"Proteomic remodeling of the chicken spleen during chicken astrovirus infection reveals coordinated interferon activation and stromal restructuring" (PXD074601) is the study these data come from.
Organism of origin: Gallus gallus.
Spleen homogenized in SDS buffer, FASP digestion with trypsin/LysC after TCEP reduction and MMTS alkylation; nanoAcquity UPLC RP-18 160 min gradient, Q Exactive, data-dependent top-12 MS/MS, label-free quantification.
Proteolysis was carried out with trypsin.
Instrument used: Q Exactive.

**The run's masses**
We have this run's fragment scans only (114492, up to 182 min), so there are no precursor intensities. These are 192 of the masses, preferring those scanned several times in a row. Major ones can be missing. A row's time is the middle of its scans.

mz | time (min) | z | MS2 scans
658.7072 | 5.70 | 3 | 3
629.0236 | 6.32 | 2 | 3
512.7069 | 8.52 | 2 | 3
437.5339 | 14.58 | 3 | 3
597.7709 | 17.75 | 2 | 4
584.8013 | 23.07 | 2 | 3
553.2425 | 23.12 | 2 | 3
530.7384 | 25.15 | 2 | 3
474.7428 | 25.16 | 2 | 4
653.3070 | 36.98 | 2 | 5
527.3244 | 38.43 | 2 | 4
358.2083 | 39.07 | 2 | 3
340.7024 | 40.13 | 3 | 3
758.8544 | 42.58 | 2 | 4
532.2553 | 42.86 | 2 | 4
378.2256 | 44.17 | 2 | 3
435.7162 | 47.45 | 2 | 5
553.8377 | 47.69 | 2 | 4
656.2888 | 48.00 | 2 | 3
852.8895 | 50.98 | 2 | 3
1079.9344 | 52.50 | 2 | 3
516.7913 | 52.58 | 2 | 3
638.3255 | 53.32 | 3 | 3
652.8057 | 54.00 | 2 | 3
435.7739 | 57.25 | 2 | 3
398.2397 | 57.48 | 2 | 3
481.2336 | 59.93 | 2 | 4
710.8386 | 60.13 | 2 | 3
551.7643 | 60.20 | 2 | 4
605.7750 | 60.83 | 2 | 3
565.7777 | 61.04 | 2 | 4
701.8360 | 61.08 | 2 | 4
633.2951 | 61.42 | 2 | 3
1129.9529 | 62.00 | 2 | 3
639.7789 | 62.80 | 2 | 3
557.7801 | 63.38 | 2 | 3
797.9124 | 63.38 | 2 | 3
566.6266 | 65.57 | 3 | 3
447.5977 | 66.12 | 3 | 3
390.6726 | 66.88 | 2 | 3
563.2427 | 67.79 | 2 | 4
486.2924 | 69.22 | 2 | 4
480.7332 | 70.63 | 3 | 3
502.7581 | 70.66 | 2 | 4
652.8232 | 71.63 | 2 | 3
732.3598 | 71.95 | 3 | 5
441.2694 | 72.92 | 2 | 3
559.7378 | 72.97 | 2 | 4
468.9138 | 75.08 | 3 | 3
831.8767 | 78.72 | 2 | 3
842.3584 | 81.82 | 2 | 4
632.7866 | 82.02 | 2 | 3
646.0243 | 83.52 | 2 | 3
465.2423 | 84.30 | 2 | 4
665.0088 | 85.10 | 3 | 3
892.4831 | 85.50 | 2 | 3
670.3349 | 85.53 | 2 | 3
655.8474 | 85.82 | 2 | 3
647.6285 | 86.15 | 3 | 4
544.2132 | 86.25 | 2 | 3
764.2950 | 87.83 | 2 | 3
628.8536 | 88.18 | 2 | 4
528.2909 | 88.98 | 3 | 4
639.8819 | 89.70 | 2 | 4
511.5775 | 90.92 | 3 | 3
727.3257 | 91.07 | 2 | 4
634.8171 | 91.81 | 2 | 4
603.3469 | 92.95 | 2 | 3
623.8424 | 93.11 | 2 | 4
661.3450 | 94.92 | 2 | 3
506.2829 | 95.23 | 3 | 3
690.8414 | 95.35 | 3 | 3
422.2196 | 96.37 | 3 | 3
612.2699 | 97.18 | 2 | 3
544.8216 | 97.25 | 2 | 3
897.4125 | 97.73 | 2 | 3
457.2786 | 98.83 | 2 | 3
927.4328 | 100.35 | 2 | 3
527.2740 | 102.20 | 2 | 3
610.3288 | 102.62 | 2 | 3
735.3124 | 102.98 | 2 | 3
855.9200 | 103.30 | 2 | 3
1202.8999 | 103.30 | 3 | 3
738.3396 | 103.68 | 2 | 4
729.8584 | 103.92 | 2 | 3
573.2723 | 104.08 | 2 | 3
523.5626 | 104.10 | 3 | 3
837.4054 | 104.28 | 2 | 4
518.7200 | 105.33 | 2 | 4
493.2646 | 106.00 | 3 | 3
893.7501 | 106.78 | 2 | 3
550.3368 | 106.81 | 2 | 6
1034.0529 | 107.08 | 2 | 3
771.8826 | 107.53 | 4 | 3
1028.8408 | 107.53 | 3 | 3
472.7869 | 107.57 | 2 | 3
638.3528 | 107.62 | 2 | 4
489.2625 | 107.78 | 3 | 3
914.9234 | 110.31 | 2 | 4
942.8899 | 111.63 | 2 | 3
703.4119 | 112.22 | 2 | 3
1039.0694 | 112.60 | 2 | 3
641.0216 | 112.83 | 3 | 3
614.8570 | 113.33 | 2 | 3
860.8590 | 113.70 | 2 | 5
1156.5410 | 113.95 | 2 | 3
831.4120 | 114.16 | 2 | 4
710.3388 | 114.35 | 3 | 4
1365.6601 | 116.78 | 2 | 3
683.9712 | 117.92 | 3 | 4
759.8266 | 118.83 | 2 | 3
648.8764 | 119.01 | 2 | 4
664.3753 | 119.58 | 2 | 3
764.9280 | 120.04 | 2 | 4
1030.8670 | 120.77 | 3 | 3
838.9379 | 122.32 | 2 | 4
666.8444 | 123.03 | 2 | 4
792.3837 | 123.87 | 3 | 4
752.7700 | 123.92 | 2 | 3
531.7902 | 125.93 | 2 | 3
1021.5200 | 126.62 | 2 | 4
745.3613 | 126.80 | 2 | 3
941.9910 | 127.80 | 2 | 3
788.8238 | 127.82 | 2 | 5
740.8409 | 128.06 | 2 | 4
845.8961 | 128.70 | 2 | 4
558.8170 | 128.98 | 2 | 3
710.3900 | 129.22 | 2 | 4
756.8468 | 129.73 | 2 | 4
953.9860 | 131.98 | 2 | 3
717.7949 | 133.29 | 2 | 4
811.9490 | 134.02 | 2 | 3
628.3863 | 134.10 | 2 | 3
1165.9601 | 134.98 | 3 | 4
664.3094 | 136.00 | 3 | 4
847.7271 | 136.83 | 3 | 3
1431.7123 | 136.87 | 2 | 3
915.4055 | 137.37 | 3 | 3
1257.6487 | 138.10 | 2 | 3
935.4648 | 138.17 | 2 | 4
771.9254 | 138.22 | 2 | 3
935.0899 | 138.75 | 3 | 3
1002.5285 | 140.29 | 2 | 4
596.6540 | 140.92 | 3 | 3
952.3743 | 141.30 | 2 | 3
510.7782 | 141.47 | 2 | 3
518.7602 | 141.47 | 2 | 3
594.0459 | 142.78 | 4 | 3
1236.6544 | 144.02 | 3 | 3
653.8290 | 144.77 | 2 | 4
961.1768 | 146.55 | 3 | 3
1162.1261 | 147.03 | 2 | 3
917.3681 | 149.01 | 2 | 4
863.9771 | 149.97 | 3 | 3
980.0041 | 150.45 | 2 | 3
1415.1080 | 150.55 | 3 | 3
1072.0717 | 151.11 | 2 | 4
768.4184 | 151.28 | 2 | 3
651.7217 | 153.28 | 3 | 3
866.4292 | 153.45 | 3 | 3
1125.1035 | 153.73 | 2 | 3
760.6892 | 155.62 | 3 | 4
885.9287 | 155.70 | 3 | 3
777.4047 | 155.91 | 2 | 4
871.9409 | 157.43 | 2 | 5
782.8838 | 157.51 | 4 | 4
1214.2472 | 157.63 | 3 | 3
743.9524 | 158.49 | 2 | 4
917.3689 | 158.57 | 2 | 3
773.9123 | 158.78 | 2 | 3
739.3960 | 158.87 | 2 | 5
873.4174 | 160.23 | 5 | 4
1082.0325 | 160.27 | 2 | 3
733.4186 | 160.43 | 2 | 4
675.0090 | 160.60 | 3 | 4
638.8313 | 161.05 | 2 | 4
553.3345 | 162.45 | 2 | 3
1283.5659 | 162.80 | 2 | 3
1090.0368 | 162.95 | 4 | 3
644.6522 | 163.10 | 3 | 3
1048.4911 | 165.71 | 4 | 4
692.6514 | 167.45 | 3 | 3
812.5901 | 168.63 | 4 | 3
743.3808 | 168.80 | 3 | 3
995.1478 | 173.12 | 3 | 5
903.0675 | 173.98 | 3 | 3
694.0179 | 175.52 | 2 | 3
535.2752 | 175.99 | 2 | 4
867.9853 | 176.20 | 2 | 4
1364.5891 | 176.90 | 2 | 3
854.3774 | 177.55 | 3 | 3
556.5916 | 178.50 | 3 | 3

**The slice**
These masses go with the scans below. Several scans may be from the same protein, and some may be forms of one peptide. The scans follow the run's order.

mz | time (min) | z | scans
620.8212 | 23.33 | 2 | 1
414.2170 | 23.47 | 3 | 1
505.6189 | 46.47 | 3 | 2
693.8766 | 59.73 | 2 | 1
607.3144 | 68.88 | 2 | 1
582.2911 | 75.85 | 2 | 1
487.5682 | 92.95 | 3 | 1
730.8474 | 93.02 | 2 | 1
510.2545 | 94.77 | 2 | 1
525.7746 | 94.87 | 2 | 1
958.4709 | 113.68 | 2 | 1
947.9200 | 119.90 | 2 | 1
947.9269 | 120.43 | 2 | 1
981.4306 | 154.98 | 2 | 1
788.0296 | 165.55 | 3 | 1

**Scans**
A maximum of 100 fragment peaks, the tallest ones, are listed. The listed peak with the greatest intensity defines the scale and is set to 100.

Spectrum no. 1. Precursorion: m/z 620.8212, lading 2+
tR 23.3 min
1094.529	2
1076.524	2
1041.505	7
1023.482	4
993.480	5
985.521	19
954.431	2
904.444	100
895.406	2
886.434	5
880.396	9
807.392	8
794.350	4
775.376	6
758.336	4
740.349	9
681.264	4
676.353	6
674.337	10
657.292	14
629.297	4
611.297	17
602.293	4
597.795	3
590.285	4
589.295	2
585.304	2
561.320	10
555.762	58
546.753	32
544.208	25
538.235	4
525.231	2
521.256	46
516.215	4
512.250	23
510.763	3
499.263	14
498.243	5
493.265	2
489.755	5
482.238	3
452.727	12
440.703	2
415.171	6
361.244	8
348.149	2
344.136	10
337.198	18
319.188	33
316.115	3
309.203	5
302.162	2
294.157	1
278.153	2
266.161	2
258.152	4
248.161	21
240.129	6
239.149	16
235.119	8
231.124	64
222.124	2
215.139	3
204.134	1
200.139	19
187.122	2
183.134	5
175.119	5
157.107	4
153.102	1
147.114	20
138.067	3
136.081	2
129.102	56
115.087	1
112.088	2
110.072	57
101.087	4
Labelled peaks: 147.114 y(1); 248.161 y(2); 361.244 y(3); 561.320 y(5); 676.353 y(6); 807.392 y(7); 904.444 y(8); 452.727 y(8)++; 1041.505 y(9); 521.256 y(9)++; 585.304 y(10)++; 200.139 b(2); 337.198 b(3); 880.396 b(8); 440.703 b(8)++; 993.480 b(9); 1094.529 b(10); 129.102 y(1)-H2O; 886.434 y(8)-H2O; 512.250 y(9)-H2O++; 319.188 b(3)-H2O; 1076.524 b(10)-H2O; 309.203 a(3); 215.139 int. IT; 235.119 int. HP; 266.161 int. KH; 316.115 int. DAE; 544.208 int. PMDAE; 657.292 int. PMDAEI; 110.072 Imm-H
Rank 1: AKHPMDAEITK (firm)

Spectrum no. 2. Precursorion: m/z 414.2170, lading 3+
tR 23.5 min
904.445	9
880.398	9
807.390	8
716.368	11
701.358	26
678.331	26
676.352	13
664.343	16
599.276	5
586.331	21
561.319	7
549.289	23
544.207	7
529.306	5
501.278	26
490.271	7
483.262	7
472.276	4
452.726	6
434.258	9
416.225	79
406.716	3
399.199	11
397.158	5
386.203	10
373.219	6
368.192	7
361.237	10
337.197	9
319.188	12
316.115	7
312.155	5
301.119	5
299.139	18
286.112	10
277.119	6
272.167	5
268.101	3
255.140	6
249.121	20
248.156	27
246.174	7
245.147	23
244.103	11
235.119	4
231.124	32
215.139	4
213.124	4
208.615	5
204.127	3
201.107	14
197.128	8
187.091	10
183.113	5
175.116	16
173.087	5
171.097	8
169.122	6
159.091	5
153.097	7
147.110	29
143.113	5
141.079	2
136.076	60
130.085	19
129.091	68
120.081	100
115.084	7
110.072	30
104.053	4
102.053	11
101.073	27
The same neutral mass as scan 1, in a different charge state and at about the same time. Recurring here: that scan's b(8), y(1), y(2), y(5), y(6), y(7), y(8) and y(8)++.
Labelled peaks: 147.110 y(1); 248.156 y(2); 561.319 y(5); 676.352 y(6); 807.390 y(7); 904.445 y(8); 452.726 y(8)++; 337.197 b(3); 880.398 b(8); 130.085 y(1)-NH3; 472.276 y(4)-H2O; 183.113 b(2)-NH3; 319.188 b(3)-H2O; 104.053 Imm-M; 110.072 Imm-H
Rank 1: AKHPMDAEITK (firm)

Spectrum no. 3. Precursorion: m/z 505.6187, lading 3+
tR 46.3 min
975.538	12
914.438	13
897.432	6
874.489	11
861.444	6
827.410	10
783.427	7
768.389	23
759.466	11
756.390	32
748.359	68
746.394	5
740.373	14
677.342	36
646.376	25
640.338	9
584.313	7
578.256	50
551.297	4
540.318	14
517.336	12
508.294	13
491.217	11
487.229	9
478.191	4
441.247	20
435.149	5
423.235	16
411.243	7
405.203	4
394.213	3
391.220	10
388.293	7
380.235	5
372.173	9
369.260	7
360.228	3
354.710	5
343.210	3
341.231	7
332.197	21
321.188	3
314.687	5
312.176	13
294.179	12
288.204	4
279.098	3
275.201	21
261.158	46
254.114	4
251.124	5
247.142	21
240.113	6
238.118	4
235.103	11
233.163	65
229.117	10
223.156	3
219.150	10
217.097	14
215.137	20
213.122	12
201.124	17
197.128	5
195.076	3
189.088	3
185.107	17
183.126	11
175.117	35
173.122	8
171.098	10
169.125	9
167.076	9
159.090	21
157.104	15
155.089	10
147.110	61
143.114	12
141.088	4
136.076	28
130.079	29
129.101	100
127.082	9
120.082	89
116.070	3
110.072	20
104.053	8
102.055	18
Labelled peaks: 388.293 y(3); 517.336 y(4); 646.376 y(5); 759.466 y(6); 380.235 y(6)++; 874.489 y(7); 975.538 y(8); 441.247 b(5); 540.318 b(6); 321.188 b(7)++; 756.390 b(8); 314.687 y(5)-H2O++; 423.235 b(5)-H2O; 312.176 b(7)-H2O++; 102.055 Imm-E
Rank 1: KGPGTVTDLEEIKK (firm)

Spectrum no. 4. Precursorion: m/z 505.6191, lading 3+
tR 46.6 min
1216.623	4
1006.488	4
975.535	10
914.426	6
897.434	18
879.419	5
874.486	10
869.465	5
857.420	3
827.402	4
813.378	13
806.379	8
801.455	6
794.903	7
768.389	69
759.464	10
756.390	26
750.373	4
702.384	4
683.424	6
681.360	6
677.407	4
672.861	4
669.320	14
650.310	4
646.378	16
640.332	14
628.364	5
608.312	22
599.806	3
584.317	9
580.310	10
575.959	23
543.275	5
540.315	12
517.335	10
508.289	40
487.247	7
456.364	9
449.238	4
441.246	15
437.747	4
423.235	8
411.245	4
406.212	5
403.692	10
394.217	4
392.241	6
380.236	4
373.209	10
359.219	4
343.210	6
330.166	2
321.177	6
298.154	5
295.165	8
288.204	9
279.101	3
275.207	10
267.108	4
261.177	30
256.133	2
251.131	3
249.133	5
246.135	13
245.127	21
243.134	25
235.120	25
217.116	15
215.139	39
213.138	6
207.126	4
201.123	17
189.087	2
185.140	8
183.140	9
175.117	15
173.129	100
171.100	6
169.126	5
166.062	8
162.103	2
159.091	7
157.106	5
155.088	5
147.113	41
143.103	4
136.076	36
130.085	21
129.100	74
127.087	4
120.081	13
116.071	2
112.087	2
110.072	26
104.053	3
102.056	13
The same precursor as scan 3 and at about the same time. Shared peaks include that scan's b(6), b(8), y(4), y(5), y(6), y(6)++, y(7) and y(8).
Labelled peaks: 147.113 y(1); 275.207 y(2); 517.335 y(4); 646.378 y(5); 759.464 y(6); 380.236 y(6)++; 874.486 y(7); 437.747 y(7)++; 975.535 y(8); 441.246 b(5); 540.315 b(6); 756.390 b(8); 130.085 y(1)-NH3; 628.364 y(5)-H2O; 423.235 b(5)-H2O; 102.056 Imm-E
Rank 1: KGPGTVTDLEEIKK (firm)

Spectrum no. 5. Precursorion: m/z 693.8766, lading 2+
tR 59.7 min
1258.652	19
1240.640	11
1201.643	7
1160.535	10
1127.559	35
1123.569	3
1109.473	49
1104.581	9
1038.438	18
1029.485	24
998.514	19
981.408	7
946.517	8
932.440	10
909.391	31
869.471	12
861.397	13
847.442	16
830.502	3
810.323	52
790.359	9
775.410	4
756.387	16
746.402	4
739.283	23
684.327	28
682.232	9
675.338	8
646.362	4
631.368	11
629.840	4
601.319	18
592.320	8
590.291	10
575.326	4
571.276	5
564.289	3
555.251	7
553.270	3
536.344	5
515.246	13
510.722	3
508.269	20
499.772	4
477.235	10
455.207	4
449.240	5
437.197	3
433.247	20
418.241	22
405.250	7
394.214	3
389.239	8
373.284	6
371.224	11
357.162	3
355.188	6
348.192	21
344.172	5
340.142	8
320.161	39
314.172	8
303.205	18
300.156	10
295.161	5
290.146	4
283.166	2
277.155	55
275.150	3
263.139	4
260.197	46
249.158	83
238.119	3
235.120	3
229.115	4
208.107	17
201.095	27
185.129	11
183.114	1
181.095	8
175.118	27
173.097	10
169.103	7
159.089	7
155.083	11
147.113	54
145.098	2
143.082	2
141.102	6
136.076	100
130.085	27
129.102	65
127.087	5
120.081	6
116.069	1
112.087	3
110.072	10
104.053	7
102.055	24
Against scan 3, this peptide measures about 128.10 Da lighter. Shared peaks include that scan's b(8). Shifted by that mass: scan 3's y(3) to 260.197 (y(2) here), y(4) to 389.239 (y(3) here), y(6) to 631.368 (y(5) here), y(7) to 746.402 (y(6) here), y(8) to 847.442 (y(7) here).
Labelled peaks: 147.113 y(1); 260.197 y(2); 389.239 y(3); 631.368 y(5); 746.402 y(6); 847.442 y(7); 946.517 y(8); 1104.581 y(10); 1201.643 y(11); 601.319 y(11)++; 1258.652 y(12); 756.387 b(8); 869.471 b(9); 998.514 b(10); 1127.559 b(11); 564.289 b(11)++; 1240.640 b(12); 129.102 y(1)-H2O; 130.085 y(1)-NH3; 371.224 y(3)-H2O; 592.320 y(11)-H2O++; 571.276 int. PGTVTD; 102.055 Imm-E
Rank 1: KGPGTVTDLEEIK (firm)

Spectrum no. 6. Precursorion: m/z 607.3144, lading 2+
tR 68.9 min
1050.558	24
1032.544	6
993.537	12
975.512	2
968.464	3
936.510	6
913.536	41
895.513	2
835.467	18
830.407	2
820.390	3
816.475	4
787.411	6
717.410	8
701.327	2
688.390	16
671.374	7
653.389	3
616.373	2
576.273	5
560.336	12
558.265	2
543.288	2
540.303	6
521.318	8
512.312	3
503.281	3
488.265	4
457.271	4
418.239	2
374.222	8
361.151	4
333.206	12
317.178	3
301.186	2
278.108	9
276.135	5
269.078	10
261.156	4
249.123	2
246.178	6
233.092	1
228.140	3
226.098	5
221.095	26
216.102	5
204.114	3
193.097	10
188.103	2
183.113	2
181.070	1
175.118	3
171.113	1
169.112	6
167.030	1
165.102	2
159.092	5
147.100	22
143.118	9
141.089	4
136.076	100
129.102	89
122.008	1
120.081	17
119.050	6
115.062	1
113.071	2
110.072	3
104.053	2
Labelled peaks: 246.178 y(2); 560.336 y(5); 688.390 y(6); 835.467 y(7); 418.239 y(7)++; 936.510 y(8); 993.537 y(9); 1050.558 y(10); 221.095 b(2); 968.464 b(9); 129.102 y(1)-H2O; 671.374 y(6)-NH3; 975.512 y(9)-H2O; 488.265 y(9)-H2O++; 1032.544 y(10)-H2O; 361.151 b(4)-H2O; 193.097 a(2); 249.123 int. TF; 276.135 int. FQ; 120.081 Imm-F; 136.076 Imm-Y
Rank 1: YGGTFQNLSVK (firm)
Probable second peptide in the scan: GIKPVTLELGGK, charge 2, m/z 606.37; its peaks: 171.113 b(2); 261.156 y(3); 503.281 y(5); 717.410 y(7); 913.536 y(9)

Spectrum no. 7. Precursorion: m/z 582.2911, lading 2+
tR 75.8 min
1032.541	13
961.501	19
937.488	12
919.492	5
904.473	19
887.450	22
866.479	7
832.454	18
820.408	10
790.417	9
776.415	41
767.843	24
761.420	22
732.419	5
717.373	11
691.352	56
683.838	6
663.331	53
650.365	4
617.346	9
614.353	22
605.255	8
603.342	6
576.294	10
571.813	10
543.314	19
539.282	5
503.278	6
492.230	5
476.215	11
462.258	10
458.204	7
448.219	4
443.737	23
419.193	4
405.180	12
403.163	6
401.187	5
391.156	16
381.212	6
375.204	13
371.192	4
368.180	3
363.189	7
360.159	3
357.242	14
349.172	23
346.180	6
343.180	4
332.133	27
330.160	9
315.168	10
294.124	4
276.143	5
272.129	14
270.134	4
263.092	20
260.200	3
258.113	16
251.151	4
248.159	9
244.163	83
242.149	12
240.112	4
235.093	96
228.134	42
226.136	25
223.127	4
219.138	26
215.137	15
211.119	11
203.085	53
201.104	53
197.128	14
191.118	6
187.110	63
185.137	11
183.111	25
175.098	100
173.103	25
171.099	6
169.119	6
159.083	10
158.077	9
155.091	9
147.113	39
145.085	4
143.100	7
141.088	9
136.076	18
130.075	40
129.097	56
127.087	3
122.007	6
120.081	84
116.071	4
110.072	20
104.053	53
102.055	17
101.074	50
Labelled peaks: 147.113 y(1); 244.163 y(2); 543.314 y(5); 614.353 y(6); 761.420 y(7); 381.212 y(7)++; 832.454 y(8); 961.501 y(9); 1032.541 y(10); 203.085 b(2); 332.133 b(3); 403.163 b(4); 371.192 int. AGEI; 405.180 int. FAGE; 419.193 int. AEAF; 102.055 Imm-E; 104.053 Imm-M; 120.081 Imm-F
Rank 1: MAEAFAGEIPK (firm)

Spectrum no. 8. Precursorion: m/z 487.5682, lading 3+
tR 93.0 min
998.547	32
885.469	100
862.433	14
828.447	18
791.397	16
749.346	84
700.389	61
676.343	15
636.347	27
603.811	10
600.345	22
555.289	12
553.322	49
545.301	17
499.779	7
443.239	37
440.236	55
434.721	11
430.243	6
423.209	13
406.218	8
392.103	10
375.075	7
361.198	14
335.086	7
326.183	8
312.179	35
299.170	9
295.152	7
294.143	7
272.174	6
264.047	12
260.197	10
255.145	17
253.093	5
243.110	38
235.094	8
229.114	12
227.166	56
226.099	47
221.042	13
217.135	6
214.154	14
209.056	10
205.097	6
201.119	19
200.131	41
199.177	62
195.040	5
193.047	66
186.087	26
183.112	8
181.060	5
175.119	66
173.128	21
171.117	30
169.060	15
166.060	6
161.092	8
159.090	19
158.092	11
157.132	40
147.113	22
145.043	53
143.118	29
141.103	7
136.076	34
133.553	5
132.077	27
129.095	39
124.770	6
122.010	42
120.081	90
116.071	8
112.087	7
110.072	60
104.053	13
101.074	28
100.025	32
Labelled peaks: 175.119 y(1); 312.179 y(2); 440.236 y(3); 553.322 y(4); 700.389 y(5); 828.447 y(6); 885.469 y(7); 443.239 y(7)++; 998.547 y(8); 499.779 y(8)++; 221.042 b(2); 335.086 b(3); 158.092 y(1)-NH3; 295.152 y(2)-NH3; 423.209 y(3)-NH3; 406.218 y(6)-NH3++; 434.721 y(7)-NH3++; 193.047 a(2); 299.170 int. QLG; 392.103 int. C(+45.99)NQ; 110.072 Imm-H; 112.087 Imm-R-NH3; 120.081 Imm-F
Rank 1: AC(+45.99)NQLGQFLQHR (firm)

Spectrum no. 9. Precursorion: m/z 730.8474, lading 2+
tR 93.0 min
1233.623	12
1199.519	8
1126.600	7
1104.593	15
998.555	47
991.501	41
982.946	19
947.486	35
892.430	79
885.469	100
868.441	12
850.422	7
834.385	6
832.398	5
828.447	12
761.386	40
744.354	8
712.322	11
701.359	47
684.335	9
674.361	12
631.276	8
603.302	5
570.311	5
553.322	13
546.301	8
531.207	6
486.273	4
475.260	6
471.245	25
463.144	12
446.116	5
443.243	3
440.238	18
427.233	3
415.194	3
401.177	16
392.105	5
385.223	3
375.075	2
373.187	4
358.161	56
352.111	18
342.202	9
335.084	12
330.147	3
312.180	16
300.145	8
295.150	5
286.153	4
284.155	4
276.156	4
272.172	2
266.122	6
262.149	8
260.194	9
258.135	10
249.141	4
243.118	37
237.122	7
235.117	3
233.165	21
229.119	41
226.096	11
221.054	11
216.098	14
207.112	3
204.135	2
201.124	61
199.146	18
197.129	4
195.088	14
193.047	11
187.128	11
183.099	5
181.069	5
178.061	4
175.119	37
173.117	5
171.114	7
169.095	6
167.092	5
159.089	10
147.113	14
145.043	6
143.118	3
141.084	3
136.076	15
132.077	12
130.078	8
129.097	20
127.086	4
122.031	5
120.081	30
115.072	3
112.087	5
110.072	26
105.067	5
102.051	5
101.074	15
Same neutral mass as scan 8, at another charge and at about the same time. The peaks in common include scan 8's y(1), y(2), y(3), y(4), y(6), y(7), y(7)++ and y(8).
Labelled peaks: 175.119 y(1); 312.180 y(2); 440.238 y(3); 553.322 y(4); 828.447 y(6); 885.469 y(7); 443.243 y(7)++; 998.555 y(8); 335.084 b(3); 463.144 b(4); 295.150 y(2)-NH3; 868.441 y(7)-NH3; 446.116 b(4)-NH3; 193.047 a(2); 392.105 int. C(+45.99)NQ; 427.233 int. QLGQ; 110.072 Imm-H; 112.087 Imm-R-NH3; 120.081 Imm-F
Rank 1: AC(+45.99)NQLGQFLQHR (firm)
Probable second peptide in the scan: DIELVMSQANVSR, charge 2, m/z 731.38; its peaks: 229.119 b(2); 358.161 b(3); 471.245 b(4); 475.260 y(4); 546.301 y(5); 570.311 b(5); 674.361 y(6); 701.359 b(6); 761.386 y(7); 892.430 y(8); 991.501 y(9); 1104.593 y(10); 1233.623 y(11)

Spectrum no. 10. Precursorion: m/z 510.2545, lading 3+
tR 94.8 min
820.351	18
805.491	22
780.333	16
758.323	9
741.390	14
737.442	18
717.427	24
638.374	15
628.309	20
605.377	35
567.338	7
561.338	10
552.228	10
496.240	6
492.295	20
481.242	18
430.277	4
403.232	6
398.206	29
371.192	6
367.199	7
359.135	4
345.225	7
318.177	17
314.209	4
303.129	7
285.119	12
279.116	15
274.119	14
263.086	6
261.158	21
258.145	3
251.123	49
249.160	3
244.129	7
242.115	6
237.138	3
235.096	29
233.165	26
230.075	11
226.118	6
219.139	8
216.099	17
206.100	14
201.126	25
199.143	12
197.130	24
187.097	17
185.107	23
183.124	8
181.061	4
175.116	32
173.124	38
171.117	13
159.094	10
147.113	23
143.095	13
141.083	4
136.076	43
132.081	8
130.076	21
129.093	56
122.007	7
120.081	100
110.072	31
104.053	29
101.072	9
Labelled peaks: none
Rank 1: none found
A peptide near this m/z would explain some peaks: TNSILFIGR, charge 2, m/z 510.80; its peaks: 216.099 b(2); 303.129 b(3); 345.225 y(3); 492.295 y(4); 605.377 y(5); 805.491 y(7)

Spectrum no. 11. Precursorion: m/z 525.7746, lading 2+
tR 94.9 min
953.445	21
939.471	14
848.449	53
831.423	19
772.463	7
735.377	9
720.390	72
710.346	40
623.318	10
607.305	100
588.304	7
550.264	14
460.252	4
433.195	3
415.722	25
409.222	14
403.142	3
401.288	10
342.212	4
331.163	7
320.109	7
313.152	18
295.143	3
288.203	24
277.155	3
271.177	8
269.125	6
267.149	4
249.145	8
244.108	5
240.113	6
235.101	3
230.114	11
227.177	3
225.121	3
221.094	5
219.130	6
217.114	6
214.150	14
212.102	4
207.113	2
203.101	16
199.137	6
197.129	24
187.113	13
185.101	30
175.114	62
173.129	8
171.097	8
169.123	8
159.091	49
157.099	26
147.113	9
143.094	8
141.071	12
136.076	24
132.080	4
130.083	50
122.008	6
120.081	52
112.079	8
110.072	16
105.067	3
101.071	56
Labelled peaks: 288.203 y(2); 401.288 y(3); 607.305 y(5); 720.390 y(6); 848.449 y(7); 203.101 b(2); 331.163 b(3); 271.177 y(2)-NH3; 831.423 y(7)-NH3; 313.152 b(3)-H2O; 320.109 int. IGC(+45.99); 433.195 int. IGC(+45.99)L; 101.071 Imm-Q
Rank 1: TTQIGC(+45.99)LLR (firm)
Probable second peptide in the scan: VGWSVDFSR, charge 2, m/z 526.76; its peaks: 409.222 y(3); 623.318 y(5); 710.346 y(6); 953.445 y(8)

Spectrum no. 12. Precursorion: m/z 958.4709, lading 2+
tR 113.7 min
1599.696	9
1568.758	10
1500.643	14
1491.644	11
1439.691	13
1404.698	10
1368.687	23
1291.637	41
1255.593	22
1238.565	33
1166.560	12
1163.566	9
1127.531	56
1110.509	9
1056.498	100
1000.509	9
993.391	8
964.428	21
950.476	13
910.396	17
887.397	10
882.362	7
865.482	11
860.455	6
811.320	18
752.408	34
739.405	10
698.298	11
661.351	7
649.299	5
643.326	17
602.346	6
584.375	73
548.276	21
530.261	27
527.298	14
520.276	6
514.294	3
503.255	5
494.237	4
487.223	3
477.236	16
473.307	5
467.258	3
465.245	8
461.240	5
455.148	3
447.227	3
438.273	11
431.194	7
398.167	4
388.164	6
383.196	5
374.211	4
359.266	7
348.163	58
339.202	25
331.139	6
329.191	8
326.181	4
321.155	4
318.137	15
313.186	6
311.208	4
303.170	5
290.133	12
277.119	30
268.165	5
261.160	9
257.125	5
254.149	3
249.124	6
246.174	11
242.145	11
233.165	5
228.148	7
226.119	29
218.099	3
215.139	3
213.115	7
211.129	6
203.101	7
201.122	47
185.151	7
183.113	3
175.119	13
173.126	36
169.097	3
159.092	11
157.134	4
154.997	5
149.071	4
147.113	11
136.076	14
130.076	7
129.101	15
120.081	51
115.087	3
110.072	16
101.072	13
Labelled peaks: 147.113 y(1); 359.266 y(3); 473.307 y(4); 602.346 y(5); 739.405 y(6); 1056.498 y(9); 1127.531 y(10); 1255.593 y(11); 1368.687 y(12); 1439.691 y(13); 1568.758 y(14); 201.122 b(2); 477.236 b(4); 548.276 b(5); 661.351 b(6); 860.455 b(8); 129.101 y(1)-H2O; 1110.509 y(10)-NH3; 1238.565 y(11)-NH3; 183.113 b(2)-H2O; 530.261 b(5)-H2O; 649.299 b(12)-NH3++; 173.126 a(2); 520.276 a(5); 313.186 int. ALQ; 447.227 int. VFEA; 461.240 int. FEAL; 494.237 int. HENL; 101.072 Imm-Q; 110.072 Imm-H; 120.081 Imm-F
Rank 1: TVFEALQAPAC(+45.99)HENLVK (firm)

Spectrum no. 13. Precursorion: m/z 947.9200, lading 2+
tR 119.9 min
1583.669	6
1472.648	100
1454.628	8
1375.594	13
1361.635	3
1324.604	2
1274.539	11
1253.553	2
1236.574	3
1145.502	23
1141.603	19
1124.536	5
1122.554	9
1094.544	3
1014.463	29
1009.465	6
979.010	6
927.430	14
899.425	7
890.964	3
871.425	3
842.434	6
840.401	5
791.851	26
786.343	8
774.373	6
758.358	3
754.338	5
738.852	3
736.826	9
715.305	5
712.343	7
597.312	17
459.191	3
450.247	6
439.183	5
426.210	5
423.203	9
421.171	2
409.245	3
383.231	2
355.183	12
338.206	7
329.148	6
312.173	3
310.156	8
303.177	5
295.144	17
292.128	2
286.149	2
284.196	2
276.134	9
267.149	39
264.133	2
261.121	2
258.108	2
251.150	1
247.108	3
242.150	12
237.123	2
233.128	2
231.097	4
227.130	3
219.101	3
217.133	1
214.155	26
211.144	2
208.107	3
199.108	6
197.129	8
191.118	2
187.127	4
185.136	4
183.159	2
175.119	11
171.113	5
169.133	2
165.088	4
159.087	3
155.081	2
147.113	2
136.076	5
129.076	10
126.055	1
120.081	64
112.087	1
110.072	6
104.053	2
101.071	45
Labelled peaks: 175.119 y(1); 303.177 y(2); 450.247 y(3); 597.312 y(4); 712.343 y(5); 840.401 y(6); 927.430 y(7); 1014.463 y(8); 1145.502 y(9); 1274.539 y(10); 1375.594 y(11); 1472.648 y(12); 736.826 y(12)++; 295.144 b(2); 423.203 b(3); 286.149 y(2)-NH3; 1454.628 y(12)-H2O; 1583.669 y(13)-NH3; 791.851 y(13)-H2O++; 267.149 a(2); 171.113 int. PT-CO; 199.108 int. PT; 231.097 int. TE; 276.134 int. FQ; 459.191 int. PTEM; 101.071 Imm-Q; 104.053 Imm-M; 112.087 Imm-R-NH3; 120.081 Imm-F
Rank 1: FFQPTEMSSQDFFQR (good)

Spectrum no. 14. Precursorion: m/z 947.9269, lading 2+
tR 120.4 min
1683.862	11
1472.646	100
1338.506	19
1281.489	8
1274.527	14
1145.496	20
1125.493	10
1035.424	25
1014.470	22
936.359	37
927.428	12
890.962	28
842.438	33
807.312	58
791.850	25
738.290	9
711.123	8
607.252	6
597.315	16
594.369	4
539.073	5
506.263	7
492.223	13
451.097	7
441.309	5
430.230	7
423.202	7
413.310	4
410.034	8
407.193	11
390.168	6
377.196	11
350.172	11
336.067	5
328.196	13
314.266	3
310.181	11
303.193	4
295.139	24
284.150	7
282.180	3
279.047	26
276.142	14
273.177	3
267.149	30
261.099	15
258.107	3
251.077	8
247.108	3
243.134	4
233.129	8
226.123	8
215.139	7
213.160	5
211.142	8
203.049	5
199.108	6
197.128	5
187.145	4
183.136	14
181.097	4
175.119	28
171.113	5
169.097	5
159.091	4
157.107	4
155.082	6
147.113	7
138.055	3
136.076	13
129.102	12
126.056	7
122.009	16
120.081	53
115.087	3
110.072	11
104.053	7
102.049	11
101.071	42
Same precursor as scan 13. The peaks in common include scan 13's b(3), y(1), y(4), y(7), y(8), y(9), y(10) and y(12).
Labelled peaks: 175.119 y(1); 597.315 y(4); 927.428 y(7); 1014.470 y(8); 1145.496 y(9); 1274.527 y(10); 1472.646 y(12); 295.139 b(2); 423.202 b(3); 157.107 y(1)-H2O; 791.850 y(13)-H2O++; 1281.489 b(11)-NH3; 267.149 a(2); 101.071 Imm-Q; 104.053 Imm-M; 120.081 Imm-F
Rank 1: FFQPTEMSSQDFFQR (firm)

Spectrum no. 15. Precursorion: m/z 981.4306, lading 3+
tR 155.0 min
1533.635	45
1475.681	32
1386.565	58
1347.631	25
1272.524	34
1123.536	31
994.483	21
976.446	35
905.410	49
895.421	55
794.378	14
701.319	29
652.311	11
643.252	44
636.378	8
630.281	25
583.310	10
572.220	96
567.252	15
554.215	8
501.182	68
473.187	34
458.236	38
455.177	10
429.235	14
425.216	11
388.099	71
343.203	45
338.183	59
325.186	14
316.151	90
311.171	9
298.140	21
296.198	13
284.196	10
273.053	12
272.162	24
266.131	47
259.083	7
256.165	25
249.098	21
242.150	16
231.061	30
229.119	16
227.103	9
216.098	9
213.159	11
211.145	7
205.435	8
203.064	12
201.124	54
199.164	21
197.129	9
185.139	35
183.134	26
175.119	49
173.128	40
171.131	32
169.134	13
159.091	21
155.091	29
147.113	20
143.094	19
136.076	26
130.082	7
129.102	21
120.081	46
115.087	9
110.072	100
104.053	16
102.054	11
Labelled peaks: none
Rank 1: none found

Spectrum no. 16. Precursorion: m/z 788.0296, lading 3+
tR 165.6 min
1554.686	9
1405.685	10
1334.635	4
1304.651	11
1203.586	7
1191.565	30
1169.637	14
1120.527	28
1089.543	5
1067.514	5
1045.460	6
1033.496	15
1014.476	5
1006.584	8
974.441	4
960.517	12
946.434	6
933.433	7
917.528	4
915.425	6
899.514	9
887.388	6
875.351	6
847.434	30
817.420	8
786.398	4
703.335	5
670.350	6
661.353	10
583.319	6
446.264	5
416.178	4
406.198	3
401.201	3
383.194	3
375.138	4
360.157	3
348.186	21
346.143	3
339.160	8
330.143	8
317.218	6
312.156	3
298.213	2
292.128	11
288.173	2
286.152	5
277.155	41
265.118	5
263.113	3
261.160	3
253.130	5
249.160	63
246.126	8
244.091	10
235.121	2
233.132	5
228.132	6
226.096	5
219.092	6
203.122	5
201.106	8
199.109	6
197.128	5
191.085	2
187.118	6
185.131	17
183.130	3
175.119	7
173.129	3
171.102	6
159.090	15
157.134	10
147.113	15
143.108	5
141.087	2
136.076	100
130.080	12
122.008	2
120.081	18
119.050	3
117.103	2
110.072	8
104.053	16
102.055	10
Labelled peaks: 147.113 y(1); 317.218 y(3); 446.264 y(4); 583.319 y(5); 670.350 y(6); 817.420 y(7); 1033.496 y(9); 1120.527 y(10); 1191.565 y(11); 1304.651 y(12); 1405.685 y(13); 1554.686 y(14); 277.155 b(2); 249.160 a(2); 298.213 int. LAL; 401.201 int. ALES; 102.055 Imm-E; 104.053 Imm-M; 110.072 Imm-H; 120.081 Imm-F; 136.076 Imm-Y
Rank 1: YLALESMC(+45.99)TLASSEFSHEAVK (firm)

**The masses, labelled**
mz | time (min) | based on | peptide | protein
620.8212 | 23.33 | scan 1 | AKHPMDAEITK | AP2A2
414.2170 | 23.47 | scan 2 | AKHPMDAEITK | AP2A2
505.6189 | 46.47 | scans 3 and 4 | KGPGTVTDLEEIKK | AP2A2
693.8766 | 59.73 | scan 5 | KGPGTVTDLEEIK | AP2A2
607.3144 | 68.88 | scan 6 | YGGTFQNLSVK | AP2A2
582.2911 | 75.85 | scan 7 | MAEAFAGEIPK | AP2A2
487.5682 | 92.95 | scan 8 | AC(+45.99)NQLGQFLQHR | AP2A2
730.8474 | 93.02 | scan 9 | AC(+45.99)NQLGQFLQHR | AP2A2
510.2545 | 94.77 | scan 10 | no label | -
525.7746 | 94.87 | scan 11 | TTQIGC(+45.99)LLR | AP2A2
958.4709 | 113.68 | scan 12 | TVFEALQAPAC(+45.99)HENLVK | AP2A2
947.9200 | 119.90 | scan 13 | FFQPTEMSSQDFFQR | AP2A2
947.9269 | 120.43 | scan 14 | FFQPTEMSSQDFFQR | AP2A2
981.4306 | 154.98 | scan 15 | no label | -
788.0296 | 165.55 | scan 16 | YLALESMC(+45.99)TLASSEFSHEAVK | AP2A2

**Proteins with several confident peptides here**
- Scans 1, 2, 3, 4, 5, 6, 7, 8, 9, 11, 12, 13, 14 and 16: 10 peptides of AP-2 complex subunit alpha (AP2A2, A0A1D5NV94). These scans cover residues 143-153, 330-341, 347-367, 482-498, 620-633, 834-844, 852-866, 883-893 and 924-932 of its 965 residues.